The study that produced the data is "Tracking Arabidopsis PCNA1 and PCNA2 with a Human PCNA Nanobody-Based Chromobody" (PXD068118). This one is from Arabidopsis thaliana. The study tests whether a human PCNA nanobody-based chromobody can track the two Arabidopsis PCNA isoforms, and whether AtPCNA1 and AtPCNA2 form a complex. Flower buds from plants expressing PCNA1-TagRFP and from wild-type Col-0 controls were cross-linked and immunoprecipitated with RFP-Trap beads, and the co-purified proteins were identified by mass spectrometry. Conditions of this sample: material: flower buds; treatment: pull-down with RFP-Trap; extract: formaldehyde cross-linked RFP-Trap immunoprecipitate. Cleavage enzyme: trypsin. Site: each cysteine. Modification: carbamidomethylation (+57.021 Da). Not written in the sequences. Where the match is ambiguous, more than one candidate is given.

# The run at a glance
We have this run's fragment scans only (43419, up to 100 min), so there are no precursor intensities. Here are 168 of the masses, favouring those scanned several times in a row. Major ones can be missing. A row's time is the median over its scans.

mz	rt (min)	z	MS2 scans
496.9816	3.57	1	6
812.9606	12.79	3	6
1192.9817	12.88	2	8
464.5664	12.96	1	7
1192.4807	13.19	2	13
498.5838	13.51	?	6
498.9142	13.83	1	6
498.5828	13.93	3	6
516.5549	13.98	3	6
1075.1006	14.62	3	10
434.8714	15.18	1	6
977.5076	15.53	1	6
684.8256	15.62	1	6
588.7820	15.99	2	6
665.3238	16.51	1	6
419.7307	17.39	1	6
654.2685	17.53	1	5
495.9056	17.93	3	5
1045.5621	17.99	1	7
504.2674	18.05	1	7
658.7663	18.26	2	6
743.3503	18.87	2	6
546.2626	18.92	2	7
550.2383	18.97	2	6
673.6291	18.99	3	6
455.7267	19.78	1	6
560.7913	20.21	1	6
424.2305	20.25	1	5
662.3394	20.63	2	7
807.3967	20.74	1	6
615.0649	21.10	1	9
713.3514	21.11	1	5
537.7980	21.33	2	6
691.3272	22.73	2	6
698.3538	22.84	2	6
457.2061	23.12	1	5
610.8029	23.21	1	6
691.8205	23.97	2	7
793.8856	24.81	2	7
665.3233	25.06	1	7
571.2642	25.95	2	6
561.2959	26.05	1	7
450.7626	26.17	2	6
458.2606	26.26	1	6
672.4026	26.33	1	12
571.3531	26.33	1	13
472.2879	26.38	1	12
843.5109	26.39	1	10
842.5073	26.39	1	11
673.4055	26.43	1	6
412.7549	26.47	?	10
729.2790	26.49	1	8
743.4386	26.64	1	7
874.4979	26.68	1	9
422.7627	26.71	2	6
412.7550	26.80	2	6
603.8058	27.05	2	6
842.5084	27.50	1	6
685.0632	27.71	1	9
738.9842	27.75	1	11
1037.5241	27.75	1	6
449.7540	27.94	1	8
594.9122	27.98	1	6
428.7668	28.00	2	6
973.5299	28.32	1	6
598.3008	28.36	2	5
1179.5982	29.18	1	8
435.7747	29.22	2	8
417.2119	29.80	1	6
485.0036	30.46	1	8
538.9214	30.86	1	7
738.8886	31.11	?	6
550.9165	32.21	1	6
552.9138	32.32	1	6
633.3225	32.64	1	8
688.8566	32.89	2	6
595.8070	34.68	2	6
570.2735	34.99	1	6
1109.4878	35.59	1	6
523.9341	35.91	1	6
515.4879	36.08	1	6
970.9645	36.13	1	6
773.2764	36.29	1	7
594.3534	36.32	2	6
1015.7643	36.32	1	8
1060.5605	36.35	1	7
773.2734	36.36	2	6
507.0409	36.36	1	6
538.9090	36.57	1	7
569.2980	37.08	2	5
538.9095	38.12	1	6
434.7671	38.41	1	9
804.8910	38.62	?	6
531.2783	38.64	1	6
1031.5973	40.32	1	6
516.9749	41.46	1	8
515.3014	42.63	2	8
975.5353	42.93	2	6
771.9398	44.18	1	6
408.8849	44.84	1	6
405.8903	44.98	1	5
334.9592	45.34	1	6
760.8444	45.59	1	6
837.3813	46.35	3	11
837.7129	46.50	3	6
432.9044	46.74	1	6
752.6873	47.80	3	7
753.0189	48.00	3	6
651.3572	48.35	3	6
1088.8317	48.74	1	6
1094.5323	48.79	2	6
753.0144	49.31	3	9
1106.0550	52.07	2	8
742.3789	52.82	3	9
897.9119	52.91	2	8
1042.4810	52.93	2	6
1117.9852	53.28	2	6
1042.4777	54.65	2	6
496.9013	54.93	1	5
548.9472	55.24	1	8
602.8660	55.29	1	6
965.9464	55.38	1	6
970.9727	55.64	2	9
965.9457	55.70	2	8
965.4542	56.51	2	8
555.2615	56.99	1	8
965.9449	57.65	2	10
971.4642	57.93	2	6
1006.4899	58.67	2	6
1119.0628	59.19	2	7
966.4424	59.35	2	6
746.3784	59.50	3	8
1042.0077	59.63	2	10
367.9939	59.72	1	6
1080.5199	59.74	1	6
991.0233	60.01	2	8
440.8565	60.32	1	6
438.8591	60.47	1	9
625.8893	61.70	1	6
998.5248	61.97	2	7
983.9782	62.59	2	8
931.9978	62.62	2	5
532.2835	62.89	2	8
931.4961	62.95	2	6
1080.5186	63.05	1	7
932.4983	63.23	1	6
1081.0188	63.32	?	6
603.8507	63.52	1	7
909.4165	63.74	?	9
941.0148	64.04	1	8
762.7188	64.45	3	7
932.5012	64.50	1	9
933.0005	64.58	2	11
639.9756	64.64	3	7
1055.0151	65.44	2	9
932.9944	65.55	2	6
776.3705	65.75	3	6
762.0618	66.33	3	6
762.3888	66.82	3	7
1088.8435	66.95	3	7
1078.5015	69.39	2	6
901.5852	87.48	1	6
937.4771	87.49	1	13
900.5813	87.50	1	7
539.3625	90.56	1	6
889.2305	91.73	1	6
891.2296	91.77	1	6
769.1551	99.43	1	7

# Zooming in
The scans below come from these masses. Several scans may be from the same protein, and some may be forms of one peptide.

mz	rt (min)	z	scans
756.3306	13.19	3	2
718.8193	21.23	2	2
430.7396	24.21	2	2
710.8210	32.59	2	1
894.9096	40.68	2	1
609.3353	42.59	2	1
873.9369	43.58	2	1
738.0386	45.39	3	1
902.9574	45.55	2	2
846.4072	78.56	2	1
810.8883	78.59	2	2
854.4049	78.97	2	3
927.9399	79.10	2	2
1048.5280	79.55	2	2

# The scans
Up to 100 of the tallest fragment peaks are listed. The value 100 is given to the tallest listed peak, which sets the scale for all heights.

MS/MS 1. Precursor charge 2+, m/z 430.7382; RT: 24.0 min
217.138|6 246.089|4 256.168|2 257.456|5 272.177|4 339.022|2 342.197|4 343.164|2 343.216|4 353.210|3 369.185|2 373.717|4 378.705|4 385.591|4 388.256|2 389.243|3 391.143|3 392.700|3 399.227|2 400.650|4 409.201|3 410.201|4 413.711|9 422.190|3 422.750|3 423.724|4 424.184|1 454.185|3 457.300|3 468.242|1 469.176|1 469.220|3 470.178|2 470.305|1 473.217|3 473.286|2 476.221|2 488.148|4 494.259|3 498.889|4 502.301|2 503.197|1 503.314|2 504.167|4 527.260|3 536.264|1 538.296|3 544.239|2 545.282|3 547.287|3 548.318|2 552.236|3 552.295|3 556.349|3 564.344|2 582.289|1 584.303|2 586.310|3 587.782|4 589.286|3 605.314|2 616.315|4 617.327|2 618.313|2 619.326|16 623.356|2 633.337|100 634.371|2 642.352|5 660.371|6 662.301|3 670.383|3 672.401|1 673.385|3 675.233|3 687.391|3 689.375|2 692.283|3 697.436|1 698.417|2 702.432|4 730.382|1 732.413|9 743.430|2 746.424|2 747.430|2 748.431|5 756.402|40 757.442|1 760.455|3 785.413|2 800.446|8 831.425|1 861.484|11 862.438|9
Likeliest peptide: NIMNLQK
Match confidence: 95%
Runners-up: -
Source protein: UDP-glucose 6-dehydrogenase 2 (UGD2, Q9LIA8)
Explained peaks: 373.717: y(6)^2+ | 388.256: y(3) | 473.217: b(4) | 502.301: y(4) | 586.310: b(5) | 616.315: y(5)-17 | 633.337: y(5) | 746.424: y(6)

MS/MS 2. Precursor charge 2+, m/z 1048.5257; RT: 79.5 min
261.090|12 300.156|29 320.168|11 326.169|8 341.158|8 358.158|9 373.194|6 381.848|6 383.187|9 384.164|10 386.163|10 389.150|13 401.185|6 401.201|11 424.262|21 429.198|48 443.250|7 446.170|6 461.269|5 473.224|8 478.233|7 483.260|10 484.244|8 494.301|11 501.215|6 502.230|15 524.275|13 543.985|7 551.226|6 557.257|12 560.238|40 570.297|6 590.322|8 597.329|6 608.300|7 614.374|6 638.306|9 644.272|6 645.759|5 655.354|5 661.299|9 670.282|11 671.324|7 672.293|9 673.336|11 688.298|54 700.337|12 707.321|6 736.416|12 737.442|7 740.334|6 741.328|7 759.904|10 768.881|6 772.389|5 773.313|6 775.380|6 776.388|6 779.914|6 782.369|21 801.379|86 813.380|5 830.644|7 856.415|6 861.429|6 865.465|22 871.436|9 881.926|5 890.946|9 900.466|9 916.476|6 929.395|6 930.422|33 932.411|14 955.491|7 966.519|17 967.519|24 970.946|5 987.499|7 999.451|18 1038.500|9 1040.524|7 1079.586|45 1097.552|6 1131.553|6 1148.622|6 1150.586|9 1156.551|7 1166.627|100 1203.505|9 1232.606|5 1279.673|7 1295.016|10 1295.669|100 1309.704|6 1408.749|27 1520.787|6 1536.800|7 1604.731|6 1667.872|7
Likeliest peptide: ADLEMQIESLTEELAYLK
Match confidence: 99%
Runners-up: -
Source protein: Keratin, type I cytoskeletal 10 (KRT10, P13645, Homo sapiens) (or a close relative), a common contaminant
Explained peaks: 261.090: int(EM) | 300.156: b(3) | 358.158: int(DLE) | 389.150: int(EMQ) | 401.201: a(4) | 429.198: b(4) | 443.250: int(IESL) | 473.224: int(LTEE) | 494.301: y(4) | 502.230: int(LEMQ) | 560.238: b(5) | 670.282: b(6)-18 | 688.298: b(6) | 736.416: y(6) | 759.904: y(13)-18^2+ | 801.379: b(7) | 865.465: y(7) | 930.422: b(8) | 955.491: y(16)^2+ | 966.519: y(8) | 999.451: b(9)-18 | 1079.586: y(9) | 1148.622: y(10)-18 | 1166.627: y(10) | 1295.669: y(11) | 1408.749: y(12) | 1536.800: y(13) | 1667.872: y(14)

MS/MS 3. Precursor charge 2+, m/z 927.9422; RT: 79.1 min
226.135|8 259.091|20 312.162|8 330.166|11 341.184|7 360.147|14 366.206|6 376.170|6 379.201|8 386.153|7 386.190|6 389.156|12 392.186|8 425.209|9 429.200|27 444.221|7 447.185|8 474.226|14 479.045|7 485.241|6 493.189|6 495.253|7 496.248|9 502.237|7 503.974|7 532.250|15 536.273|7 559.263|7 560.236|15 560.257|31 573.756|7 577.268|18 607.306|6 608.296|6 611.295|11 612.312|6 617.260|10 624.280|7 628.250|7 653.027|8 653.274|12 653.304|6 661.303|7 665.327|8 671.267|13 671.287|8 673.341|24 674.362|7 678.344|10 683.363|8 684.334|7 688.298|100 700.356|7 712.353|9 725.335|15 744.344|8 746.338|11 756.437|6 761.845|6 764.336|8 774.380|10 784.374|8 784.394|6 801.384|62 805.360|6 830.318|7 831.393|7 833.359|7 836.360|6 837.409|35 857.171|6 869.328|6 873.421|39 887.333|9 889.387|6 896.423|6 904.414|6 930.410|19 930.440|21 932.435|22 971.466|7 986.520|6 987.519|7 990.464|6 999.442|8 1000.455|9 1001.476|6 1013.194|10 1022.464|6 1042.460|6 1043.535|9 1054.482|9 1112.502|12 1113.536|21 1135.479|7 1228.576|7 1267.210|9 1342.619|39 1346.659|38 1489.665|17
Compared with scan 2, the neutral mass is about 241.17 Da lighter. Recurring here: scan 2's b(4), b(5), b(6), b(7) and b(8). Shifted by that mass: that scan's y(6) to 495.253 (y(4) here), y(8) to 725.335 (y(6) here), y(11) to 1054.482 (y(9) here).
Likeliest peptide: ADLEMQIESLTEELAY
Match confidence: 99%
Runners-up: -
Source protein: Keratin, type I cytoskeletal 10 (KRT10, P13645, Homo sapiens) (or a close relative), a common contaminant
Explained peaks: 330.166: int(IES) | 366.206: y(3) | 429.200: b(4) | 495.253: y(4) | 560.236: b(5) | 624.280: y(5) | 671.267: b(6)-17 | 688.298: b(6) | 725.335: y(6) | 801.384: b(7) | 930.410: b(8) | 999.442: b(9)-18 | 1054.482: y(9) | 1342.619: b(12)-18 | 1489.665: b(13)

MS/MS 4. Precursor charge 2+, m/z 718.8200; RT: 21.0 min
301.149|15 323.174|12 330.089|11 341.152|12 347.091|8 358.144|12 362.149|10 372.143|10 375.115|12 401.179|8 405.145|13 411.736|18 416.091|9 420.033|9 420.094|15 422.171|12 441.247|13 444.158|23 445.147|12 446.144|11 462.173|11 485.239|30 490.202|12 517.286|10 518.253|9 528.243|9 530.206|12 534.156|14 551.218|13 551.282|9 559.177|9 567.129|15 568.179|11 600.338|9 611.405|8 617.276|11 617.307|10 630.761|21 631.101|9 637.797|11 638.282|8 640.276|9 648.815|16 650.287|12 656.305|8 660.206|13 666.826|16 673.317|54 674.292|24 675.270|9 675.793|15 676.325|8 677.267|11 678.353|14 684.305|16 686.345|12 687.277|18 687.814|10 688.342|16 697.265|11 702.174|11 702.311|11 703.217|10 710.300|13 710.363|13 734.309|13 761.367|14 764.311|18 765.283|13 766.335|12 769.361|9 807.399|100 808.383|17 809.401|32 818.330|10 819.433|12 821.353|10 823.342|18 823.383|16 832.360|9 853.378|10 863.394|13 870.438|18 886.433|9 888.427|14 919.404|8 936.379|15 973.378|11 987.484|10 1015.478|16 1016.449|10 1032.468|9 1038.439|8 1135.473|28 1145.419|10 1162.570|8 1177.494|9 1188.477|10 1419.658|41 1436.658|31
Likeliest peptide: NVSTGDVNVEM(ox)NAA
Match confidence: 80%
Runners-up: -
Source protein: Keratin, type I cytoskeletal 10 (KRT10, P13645, Homo sapiens) (or a close relative), a common contaminant, if the peptide is right
Explained peaks: 301.149: b(3) | 405.145: y(4)-17 | 422.171: y(4) | 551.218: y(5) | 650.287: y(6) | 673.317: b(7) | 710.300: p-17^2+ | 764.311: y(7) | 769.361: b(8)-18 | 863.394: y(8) | 886.433: b(9) | 1015.478: b(10)

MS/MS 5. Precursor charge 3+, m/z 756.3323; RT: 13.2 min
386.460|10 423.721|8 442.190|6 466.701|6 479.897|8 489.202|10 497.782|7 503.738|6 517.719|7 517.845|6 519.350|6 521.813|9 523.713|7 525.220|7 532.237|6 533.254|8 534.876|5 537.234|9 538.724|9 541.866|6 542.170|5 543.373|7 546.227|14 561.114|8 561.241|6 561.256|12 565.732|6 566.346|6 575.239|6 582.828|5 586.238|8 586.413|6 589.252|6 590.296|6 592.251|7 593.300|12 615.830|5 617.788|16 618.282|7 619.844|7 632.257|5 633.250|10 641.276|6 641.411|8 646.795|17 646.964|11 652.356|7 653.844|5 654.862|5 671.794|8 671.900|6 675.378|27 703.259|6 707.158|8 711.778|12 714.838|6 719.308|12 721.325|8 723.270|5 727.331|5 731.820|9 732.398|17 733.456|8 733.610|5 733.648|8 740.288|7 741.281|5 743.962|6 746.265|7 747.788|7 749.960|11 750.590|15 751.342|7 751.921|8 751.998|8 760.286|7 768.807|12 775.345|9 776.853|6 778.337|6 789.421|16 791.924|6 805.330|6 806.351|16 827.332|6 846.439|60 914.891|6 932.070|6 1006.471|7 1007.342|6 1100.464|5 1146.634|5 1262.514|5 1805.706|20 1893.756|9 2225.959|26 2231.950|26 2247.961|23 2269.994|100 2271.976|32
Likeliest peptide: HYSSSRSGGGGGGGGCGGGGGVSSLR
Match confidence: 90%
Runners-up: -
Source protein: Keratin, type I cytoskeletal 10 (KRT10, P13645, Homo sapiens) (or a close relative), a common contaminant
Explained peaks: 423.721: y(10)^2+ | 503.738: y(11)^2+ | 565.732: b(13)-17^2+ | 617.788: y(15)^2+ | 675.378: y(7) | 731.820: y(19)^2+ | 732.398: y(8) | 775.345: y(20)^2+ | 789.421: y(9) | 846.439: y(10) | 1006.471: y(11)

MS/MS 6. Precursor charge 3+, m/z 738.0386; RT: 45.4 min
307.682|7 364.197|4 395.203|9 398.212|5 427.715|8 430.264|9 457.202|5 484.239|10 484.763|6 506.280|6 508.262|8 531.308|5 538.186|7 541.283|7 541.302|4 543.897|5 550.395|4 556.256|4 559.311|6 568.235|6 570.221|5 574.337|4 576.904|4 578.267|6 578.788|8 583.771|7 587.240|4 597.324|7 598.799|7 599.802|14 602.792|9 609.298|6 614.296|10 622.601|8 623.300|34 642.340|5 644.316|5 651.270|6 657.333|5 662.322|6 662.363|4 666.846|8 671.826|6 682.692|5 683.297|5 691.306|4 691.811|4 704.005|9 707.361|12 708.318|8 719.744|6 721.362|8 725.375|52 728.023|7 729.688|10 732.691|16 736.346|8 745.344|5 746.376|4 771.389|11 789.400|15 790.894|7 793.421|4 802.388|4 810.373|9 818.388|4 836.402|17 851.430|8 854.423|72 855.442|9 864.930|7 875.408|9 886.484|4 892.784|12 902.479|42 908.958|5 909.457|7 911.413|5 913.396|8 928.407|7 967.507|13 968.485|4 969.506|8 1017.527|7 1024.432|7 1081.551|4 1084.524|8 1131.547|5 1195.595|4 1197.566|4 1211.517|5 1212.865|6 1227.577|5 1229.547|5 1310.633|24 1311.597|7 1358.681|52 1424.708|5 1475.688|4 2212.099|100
Likeliest peptide: SKELTTEIDNNIEQISSYK
Match confidence: 99%
Runners-up: -
Source protein: Keratin, type I cytoskeletal 10 (KRT10, P13645, Homo sapiens) (or a close relative), a common contaminant
Explained peaks: 395.203: b(7)^2+ | 427.715: y(7)^2+ | 457.202: int(IDNN) | 484.239: y(4) | 541.283: y(9)^2+ | 541.302: b(5)-18 | 559.311: b(5) | 597.324: y(5) | 614.296: b(11)-18^2+ | 623.300: b(11)^2+ | 642.340: b(6)-18 | 707.361: y(6)-18 | 725.375: y(6) | 771.389: b(7)-18 | 789.400: b(7) | 818.388: y(14)-18^2+ | 836.402: y(7)-18 | 854.423: y(7) | 864.930: b(15)^2+ | 902.479: b(8) | 967.507: y(8) | 1081.551: y(9) | 1131.547: b(10) | 1195.595: y(10) | 1227.577: b(11)-18 | 1310.633: y(11) | 1358.681: b(12) | 2212.099: p

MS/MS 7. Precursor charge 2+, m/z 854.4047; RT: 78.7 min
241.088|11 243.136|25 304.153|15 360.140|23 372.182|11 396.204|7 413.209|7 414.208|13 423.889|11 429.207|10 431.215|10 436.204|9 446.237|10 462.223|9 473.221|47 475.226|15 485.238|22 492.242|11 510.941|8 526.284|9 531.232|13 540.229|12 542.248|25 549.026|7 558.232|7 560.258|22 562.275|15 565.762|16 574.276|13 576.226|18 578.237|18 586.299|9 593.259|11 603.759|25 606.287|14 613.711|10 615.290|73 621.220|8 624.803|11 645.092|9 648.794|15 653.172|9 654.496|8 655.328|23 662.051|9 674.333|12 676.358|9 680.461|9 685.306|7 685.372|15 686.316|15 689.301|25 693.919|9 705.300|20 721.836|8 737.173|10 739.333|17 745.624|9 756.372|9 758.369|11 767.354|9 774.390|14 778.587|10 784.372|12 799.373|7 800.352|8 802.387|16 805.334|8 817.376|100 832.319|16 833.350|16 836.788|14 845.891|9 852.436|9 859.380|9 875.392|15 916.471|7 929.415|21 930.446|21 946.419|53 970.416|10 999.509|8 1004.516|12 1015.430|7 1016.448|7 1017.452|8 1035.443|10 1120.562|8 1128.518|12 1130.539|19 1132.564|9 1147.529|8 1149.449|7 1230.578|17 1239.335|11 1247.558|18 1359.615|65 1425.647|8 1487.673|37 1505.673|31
Likeliest peptide: ADLEM(ox)QIESLTEELA
Match confidence: 99%
Runners-up: -
Source protein: Keratin, type I cytoskeletal 10 (KRT10, P13645, Homo sapiens) (or a close relative), a common contaminant
Explained peaks: 360.140: int(TEE) | 431.215: int(ESLT) | 473.221: int(LTEE) | 558.232: b(5)-18 | 562.275: y(5) | 576.226: b(5) | 799.373: b(7)-18 | 800.352: b(7)-17 | 817.376: b(7) | 845.891: p-17^2+ | 946.419: b(8) | 1004.516: y(9) | 1015.430: b(9)-18 | 1128.518: b(10)-18 | 1132.564: y(10) | 1230.578: b(11)-17 | 1247.558: b(11) | 1359.615: b(12)-17 | 1487.673: b(13)-18 | 1505.673: b(13)

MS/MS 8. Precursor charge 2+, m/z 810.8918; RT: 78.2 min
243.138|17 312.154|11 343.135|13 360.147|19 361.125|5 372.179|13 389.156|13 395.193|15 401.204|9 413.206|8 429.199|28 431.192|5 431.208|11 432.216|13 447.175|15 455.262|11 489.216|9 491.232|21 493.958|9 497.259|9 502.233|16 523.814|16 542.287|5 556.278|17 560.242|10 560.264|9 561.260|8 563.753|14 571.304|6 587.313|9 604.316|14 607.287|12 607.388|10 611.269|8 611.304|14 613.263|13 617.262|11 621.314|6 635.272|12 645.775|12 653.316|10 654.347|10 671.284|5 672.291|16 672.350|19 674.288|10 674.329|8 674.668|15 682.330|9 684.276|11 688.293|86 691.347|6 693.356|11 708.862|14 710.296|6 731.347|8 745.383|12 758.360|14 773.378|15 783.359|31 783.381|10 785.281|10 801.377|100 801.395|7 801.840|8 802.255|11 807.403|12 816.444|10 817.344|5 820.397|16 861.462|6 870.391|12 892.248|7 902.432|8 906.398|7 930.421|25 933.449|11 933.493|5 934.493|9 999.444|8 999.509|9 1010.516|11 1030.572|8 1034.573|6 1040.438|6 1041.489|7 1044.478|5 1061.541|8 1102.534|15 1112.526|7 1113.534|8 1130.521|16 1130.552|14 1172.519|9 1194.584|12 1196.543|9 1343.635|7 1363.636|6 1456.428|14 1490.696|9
Compared with scan 3, the neutral mass is about 234.10 Da lighter. Recurring here: scan 3's b(4), b(5), b(6), b(7) and b(8). Moved by the same mass: that scan's y(6) to 491.232 (y(4) here), y(9) to 820.397 (y(7) here).
Likeliest peptide: ADLEMQIESLTEEL
Match confidence: 99%
Runners-up: -
Source protein: Keratin, type I cytoskeletal 10 (KRT10, P13645, Homo sapiens) (or a close relative), a common contaminant
Explained peaks: 243.138: y(2)-18 | 372.179: y(3)-18 | 401.204: a(4) | 429.199: b(4) | 491.232: y(4) | 502.233: int(LEMQ) | 560.242: b(5) | 604.316: y(5) | 688.293: b(6) | 691.347: y(6) | 783.381: b(7)-18 | 801.377: b(7) | 820.397: y(7) | 902.432: a(8) | 930.421: b(8) | 933.493: y(8) | 999.444: b(9)-18 | 1061.541: y(9) | 1112.526: b(10)-18 | 1113.534: b(10)-17 | 1130.552: b(10)

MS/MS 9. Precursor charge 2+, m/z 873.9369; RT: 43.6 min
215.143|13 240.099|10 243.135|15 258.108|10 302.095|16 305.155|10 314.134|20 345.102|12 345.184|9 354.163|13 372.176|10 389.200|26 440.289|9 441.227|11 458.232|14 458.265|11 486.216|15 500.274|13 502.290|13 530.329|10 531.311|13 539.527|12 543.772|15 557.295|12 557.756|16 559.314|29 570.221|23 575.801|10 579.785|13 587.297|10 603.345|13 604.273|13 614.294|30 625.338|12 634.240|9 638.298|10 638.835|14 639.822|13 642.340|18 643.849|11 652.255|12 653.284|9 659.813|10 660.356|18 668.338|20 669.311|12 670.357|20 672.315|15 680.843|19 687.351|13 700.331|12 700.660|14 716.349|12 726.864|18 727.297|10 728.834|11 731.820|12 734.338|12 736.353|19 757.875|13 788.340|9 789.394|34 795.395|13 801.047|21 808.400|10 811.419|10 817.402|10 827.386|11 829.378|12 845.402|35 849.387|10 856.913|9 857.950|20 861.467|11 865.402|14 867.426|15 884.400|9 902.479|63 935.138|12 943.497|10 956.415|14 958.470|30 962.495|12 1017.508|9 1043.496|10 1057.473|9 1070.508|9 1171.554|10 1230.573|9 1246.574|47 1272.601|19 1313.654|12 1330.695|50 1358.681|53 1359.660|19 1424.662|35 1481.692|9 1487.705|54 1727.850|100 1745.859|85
Compared with scan 6, this peptide measures about 465.23 Da lighter. The peaks in common include that scan's b(5), b(7), b(8) and b(12). Shifted by that mass: scan 6's y(11) to 845.402 (y(7) here).
Likeliest peptide: SKELTTEIDNNIEQI
Match confidence: 99%
Runners-up: -
Source protein: Keratin, type I cytoskeletal 10 (KRT10, P13645, Homo sapiens) (or a close relative), a common contaminant
Explained peaks: 243.135: y(2)-17 | 372.176: y(3)-17 | 389.200: y(3) | 441.227: b(4)-17 | 458.265: b(4) | 502.290: y(4) | 531.311: a(5) | 557.756: b(10)-17^2+ | 559.314: b(5) | 614.294: b(11)-18^2+ | 642.340: b(6)-18 | 660.356: b(6) | 789.394: b(7) | 808.400: b(14)^2+ | 827.386: y(7)-18 | 845.402: y(7) | 902.479: b(8) | 958.470: y(8) | 1017.508: b(9) | 1070.508: y(9)-17 | 1171.554: y(10)-17 | 1272.601: y(11)-17 | 1358.681: b(12) | 1487.705: b(13)

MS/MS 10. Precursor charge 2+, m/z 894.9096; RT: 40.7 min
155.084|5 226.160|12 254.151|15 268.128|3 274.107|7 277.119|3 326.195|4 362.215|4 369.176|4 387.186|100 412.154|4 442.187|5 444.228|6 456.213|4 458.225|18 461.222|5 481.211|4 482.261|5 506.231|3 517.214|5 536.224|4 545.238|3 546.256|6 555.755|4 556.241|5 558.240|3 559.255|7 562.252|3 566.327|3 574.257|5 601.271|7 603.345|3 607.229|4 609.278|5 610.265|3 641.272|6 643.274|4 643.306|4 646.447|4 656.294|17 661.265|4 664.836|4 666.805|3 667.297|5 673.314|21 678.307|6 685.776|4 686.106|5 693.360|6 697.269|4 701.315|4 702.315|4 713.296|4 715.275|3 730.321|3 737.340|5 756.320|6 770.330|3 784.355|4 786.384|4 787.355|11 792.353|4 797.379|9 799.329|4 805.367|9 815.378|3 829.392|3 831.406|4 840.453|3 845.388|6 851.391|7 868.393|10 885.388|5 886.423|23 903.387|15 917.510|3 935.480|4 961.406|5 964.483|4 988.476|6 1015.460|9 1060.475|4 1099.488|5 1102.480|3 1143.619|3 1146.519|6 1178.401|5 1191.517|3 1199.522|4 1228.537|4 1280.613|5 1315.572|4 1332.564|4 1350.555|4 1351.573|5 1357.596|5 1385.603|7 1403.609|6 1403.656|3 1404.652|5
Likeliest peptide: NVSTGDVNVEMNAAPGVD
Match confidence: 90%
Runners-up: -
Source protein: Keratin, type I cytoskeletal 10 (KRT10, P13645, Homo sapiens) (or a close relative), a common contaminant
Explained peaks: 254.151: int(PGV) | 369.176: y(4)-18 | 387.186: y(4) | 442.187: b(5)-17 | 458.225: y(5) | 556.241: b(6)-18 | 574.257: b(6) | 643.306: y(7) | 656.294: b(7)-17 | 673.314: b(7) | 756.320: y(8)-18 | 770.330: b(8)-17 | 787.355: b(8) | 885.388: y(9)-18 | 886.423: b(9) | 903.387: y(9) | 1015.460: b(10) | 1099.488: y(11)-17 | 1146.519: b(11) | 1385.603: b(14)-17

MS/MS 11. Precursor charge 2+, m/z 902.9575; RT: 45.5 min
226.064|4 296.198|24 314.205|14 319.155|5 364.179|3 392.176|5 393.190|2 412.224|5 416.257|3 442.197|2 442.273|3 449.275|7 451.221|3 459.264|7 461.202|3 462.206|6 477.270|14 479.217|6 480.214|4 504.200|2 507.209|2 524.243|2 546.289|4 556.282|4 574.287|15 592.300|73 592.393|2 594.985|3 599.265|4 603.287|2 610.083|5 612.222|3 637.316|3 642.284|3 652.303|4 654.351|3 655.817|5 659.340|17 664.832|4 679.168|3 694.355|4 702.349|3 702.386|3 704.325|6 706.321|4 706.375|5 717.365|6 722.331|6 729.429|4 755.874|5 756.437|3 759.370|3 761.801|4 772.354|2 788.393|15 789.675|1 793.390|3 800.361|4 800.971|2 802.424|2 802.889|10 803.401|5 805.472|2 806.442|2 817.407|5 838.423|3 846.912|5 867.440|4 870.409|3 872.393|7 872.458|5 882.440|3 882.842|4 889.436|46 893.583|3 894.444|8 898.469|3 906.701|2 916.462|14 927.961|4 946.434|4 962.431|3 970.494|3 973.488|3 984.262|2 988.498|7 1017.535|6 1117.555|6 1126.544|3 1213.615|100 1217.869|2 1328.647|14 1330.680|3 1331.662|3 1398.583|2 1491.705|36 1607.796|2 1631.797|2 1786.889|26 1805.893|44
Likeliest peptide: LSIYDPQVTEDQIQR
Match confidence: 99%
Runners-up: -
Source protein: UDP-glucose 6-dehydrogenase 2 (UGD2, Q9LIA8)
Explained peaks: 296.198: b(3)-18 | 314.205: b(3) | 416.257: y(3) | 449.275: a(4) | 459.264: b(4)-18 | 477.270: b(4) | 574.287: b(5)-18 | 592.300: b(5) | 655.817: y(11)-18^2+ | 659.340: y(5) | 664.832: y(11)^2+ | 788.393: y(6) | 802.889: y(13)^2+ | 817.407: b(7) | 889.436: y(7) | 894.444: p-17^2+ | 898.469: b(8)-18 | 916.462: b(8) | 970.494: y(8)-18 | 988.498: y(8) | 1017.535: b(9) | 1213.615: y(10) | 1328.647: y(11) | 1491.705: y(12)

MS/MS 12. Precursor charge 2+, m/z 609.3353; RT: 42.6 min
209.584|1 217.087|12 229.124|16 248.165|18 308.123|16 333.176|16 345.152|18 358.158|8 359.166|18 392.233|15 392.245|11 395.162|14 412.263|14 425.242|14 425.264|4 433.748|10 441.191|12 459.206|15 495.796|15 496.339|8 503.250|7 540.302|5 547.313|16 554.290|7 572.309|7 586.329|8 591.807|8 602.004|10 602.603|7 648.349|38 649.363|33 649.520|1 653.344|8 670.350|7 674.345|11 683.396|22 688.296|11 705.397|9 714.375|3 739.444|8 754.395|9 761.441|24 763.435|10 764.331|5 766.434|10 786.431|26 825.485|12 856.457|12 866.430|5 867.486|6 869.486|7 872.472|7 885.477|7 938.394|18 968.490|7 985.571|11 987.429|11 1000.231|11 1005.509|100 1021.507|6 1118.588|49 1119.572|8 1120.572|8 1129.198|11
Likeliest peptide: VLDELTLTKAD
Match confidence: 99%
Runners-up: -
Source protein: Keratin, type I cytoskeletal 10 (KRT10, P13645, Homo sapiens) (or a close relative), a common contaminant
Explained peaks: 333.176: y(3) | 358.158: int(LDE) | 459.206: int(DELT) | 503.250: y(9)^2+ | 547.313: y(5) | 648.349: y(6) | 653.344: b(6)-18 | 761.441: y(7) | 766.434: b(7)-18 | 867.486: b(8)-18 | 872.472: y(8)-18 | 885.477: b(8) | 1005.509: y(9) | 1118.588: y(10)

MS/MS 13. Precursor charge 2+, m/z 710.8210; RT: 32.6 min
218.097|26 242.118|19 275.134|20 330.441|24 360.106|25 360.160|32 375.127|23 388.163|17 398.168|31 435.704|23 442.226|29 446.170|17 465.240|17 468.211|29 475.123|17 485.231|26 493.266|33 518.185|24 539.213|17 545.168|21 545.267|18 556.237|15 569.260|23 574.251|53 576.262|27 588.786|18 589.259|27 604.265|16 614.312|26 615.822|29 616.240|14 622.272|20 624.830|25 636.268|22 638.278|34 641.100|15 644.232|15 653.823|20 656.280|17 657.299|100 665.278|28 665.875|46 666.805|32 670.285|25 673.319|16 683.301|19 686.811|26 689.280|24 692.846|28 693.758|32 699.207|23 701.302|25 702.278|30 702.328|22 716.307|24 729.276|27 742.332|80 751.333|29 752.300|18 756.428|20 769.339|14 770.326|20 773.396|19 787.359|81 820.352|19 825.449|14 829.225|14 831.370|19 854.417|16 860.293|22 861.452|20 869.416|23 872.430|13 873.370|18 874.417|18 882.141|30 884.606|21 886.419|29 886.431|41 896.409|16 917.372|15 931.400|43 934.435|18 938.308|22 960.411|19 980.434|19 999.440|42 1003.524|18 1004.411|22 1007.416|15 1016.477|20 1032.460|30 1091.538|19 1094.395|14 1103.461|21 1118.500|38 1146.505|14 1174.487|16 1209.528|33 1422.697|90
Against scan 10, this peptide measures about 368.18 Da lighter. Recurring here: scan 10's b(6), b(7), b(8), b(9) and b(11). Moved by the same mass: that scan's y(7) to 275.134 (y(3) here).
Likeliest peptide: NVSTGDVNVEMNAA
Match confidence: 75%
Runners-up: -
Source protein: Keratin, type I cytoskeletal 10 (KRT10, P13645, Homo sapiens) (or a close relative), a common contaminant, if the peptide is right
Explained peaks: 275.134: y(3) | 388.163: y(4)-18 | 518.185: y(5)-17 | 556.237: b(6)-18 | 574.251: b(6) | 656.280: b(7)-17 | 673.319: b(7) | 769.339: b(8)-18 | 770.326: b(8)-17 | 787.359: b(8) | 869.416: b(9)-17 | 886.431: b(9) | 1103.461: y(11)-17 | 1146.505: b(11)

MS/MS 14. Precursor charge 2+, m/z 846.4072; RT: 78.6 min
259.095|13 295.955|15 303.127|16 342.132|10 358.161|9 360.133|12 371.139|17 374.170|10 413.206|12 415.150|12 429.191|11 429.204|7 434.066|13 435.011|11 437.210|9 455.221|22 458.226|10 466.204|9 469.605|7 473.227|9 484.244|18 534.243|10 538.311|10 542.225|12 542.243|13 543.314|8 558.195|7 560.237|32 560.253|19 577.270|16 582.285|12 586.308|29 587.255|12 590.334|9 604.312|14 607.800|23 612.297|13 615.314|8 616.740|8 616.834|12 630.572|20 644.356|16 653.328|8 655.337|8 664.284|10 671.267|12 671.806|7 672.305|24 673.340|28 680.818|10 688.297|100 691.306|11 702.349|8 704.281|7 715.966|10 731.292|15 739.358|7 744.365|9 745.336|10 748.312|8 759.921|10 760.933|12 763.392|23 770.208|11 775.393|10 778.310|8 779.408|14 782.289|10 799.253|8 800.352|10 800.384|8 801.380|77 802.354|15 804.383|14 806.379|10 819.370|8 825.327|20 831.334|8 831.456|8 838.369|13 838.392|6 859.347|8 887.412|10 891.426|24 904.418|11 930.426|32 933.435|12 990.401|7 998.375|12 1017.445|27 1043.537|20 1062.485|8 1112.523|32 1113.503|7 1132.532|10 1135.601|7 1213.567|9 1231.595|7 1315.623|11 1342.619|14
Compared with scan 7, the neutral mass is about 16.00 Da lighter. Shifted by that mass: that scan's b(5) to 560.237, b(7) to 801.380, b(8) to 930.426.
Likeliest peptide: ADLEMQIESLTEELA
Match confidence: 99%
Runners-up: -
Source protein: Keratin, type I cytoskeletal 10 (KRT10, P13645, Homo sapiens) (or a close relative), a common contaminant
Explained peaks: 358.161: int(DLE) | 429.204: b(4) | 458.226: int(QIES) | 473.227: int(LTEE) | 542.225: b(5)-18 | 560.237: b(5) | 671.267: b(6)-17 | 688.297: b(6) | 744.365: y(7)-18 | 801.380: b(7) | 891.426: y(8) | 930.426: b(8) | 1017.445: b(9) | 1112.523: b(10)-18 | 1113.503: b(10)-17 | 1213.567: b(11)-18 | 1231.595: b(11) | 1342.619: b(12)-18

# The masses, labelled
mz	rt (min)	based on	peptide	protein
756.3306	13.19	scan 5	HYSSSRSGGGGGGGGCGGGGGVSSLR	KRT10 of Homo sapiens (or a close relative), a contaminant
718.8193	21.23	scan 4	NVSTGDVNVEM(ox)NAA (uncertain)	KRT10 of Homo sapiens (or a close relative), a contaminant, if the peptide is right
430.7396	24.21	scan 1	NIMNLQK	UGD2
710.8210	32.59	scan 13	NVSTGDVNVEMNAA (uncertain)	KRT10 of Homo sapiens (or a close relative), a contaminant, if the peptide is right
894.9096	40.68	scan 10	NVSTGDVNVEMNAAPGVD	KRT10 of Homo sapiens (or a close relative), a contaminant
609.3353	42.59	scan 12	VLDELTLTKAD	KRT10 of Homo sapiens (or a close relative), a contaminant
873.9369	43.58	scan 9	SKELTTEIDNNIEQI	KRT10 of Homo sapiens (or a close relative), a contaminant
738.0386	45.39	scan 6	SKELTTEIDNNIEQISSYK	KRT10 of Homo sapiens (or a close relative), a contaminant
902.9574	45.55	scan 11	LSIYDPQVTEDQIQR	UGD2
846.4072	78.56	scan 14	ADLEMQIESLTEELA	KRT10 of Homo sapiens (or a close relative), a contaminant
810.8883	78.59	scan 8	ADLEMQIESLTEEL	KRT10 of Homo sapiens (or a close relative), a contaminant
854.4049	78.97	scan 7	ADLEM(ox)QIESLTEELA	KRT10 of Homo sapiens (or a close relative), a contaminant
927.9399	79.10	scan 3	ADLEMQIESLTEELAY	KRT10 of Homo sapiens (or a close relative), a contaminant
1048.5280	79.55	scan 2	ADLEMQIESLTEELAYLK	KRT10 of Homo sapiens (or a close relative), a contaminant

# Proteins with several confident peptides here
- Scans 1 and 11: 2 peptides of UDP-glucose 6-dehydrogenase 2 (UGD2, Q9LIA8). These scans cover residues 360-374 and 448-454 of its 480 residues.
- Scans 2, 3, 5, 6, 7, 8, 9, 10, 12 and 14: 9 peptides of Keratin, type I cytoskeletal 10 (KRT10, P13645, Homo sapiens), a common contaminant. These scans cover residues 10-35, 258-284, 296-313 and 344-362 of its 584 residues. Scans 4 and 13 may belong here too.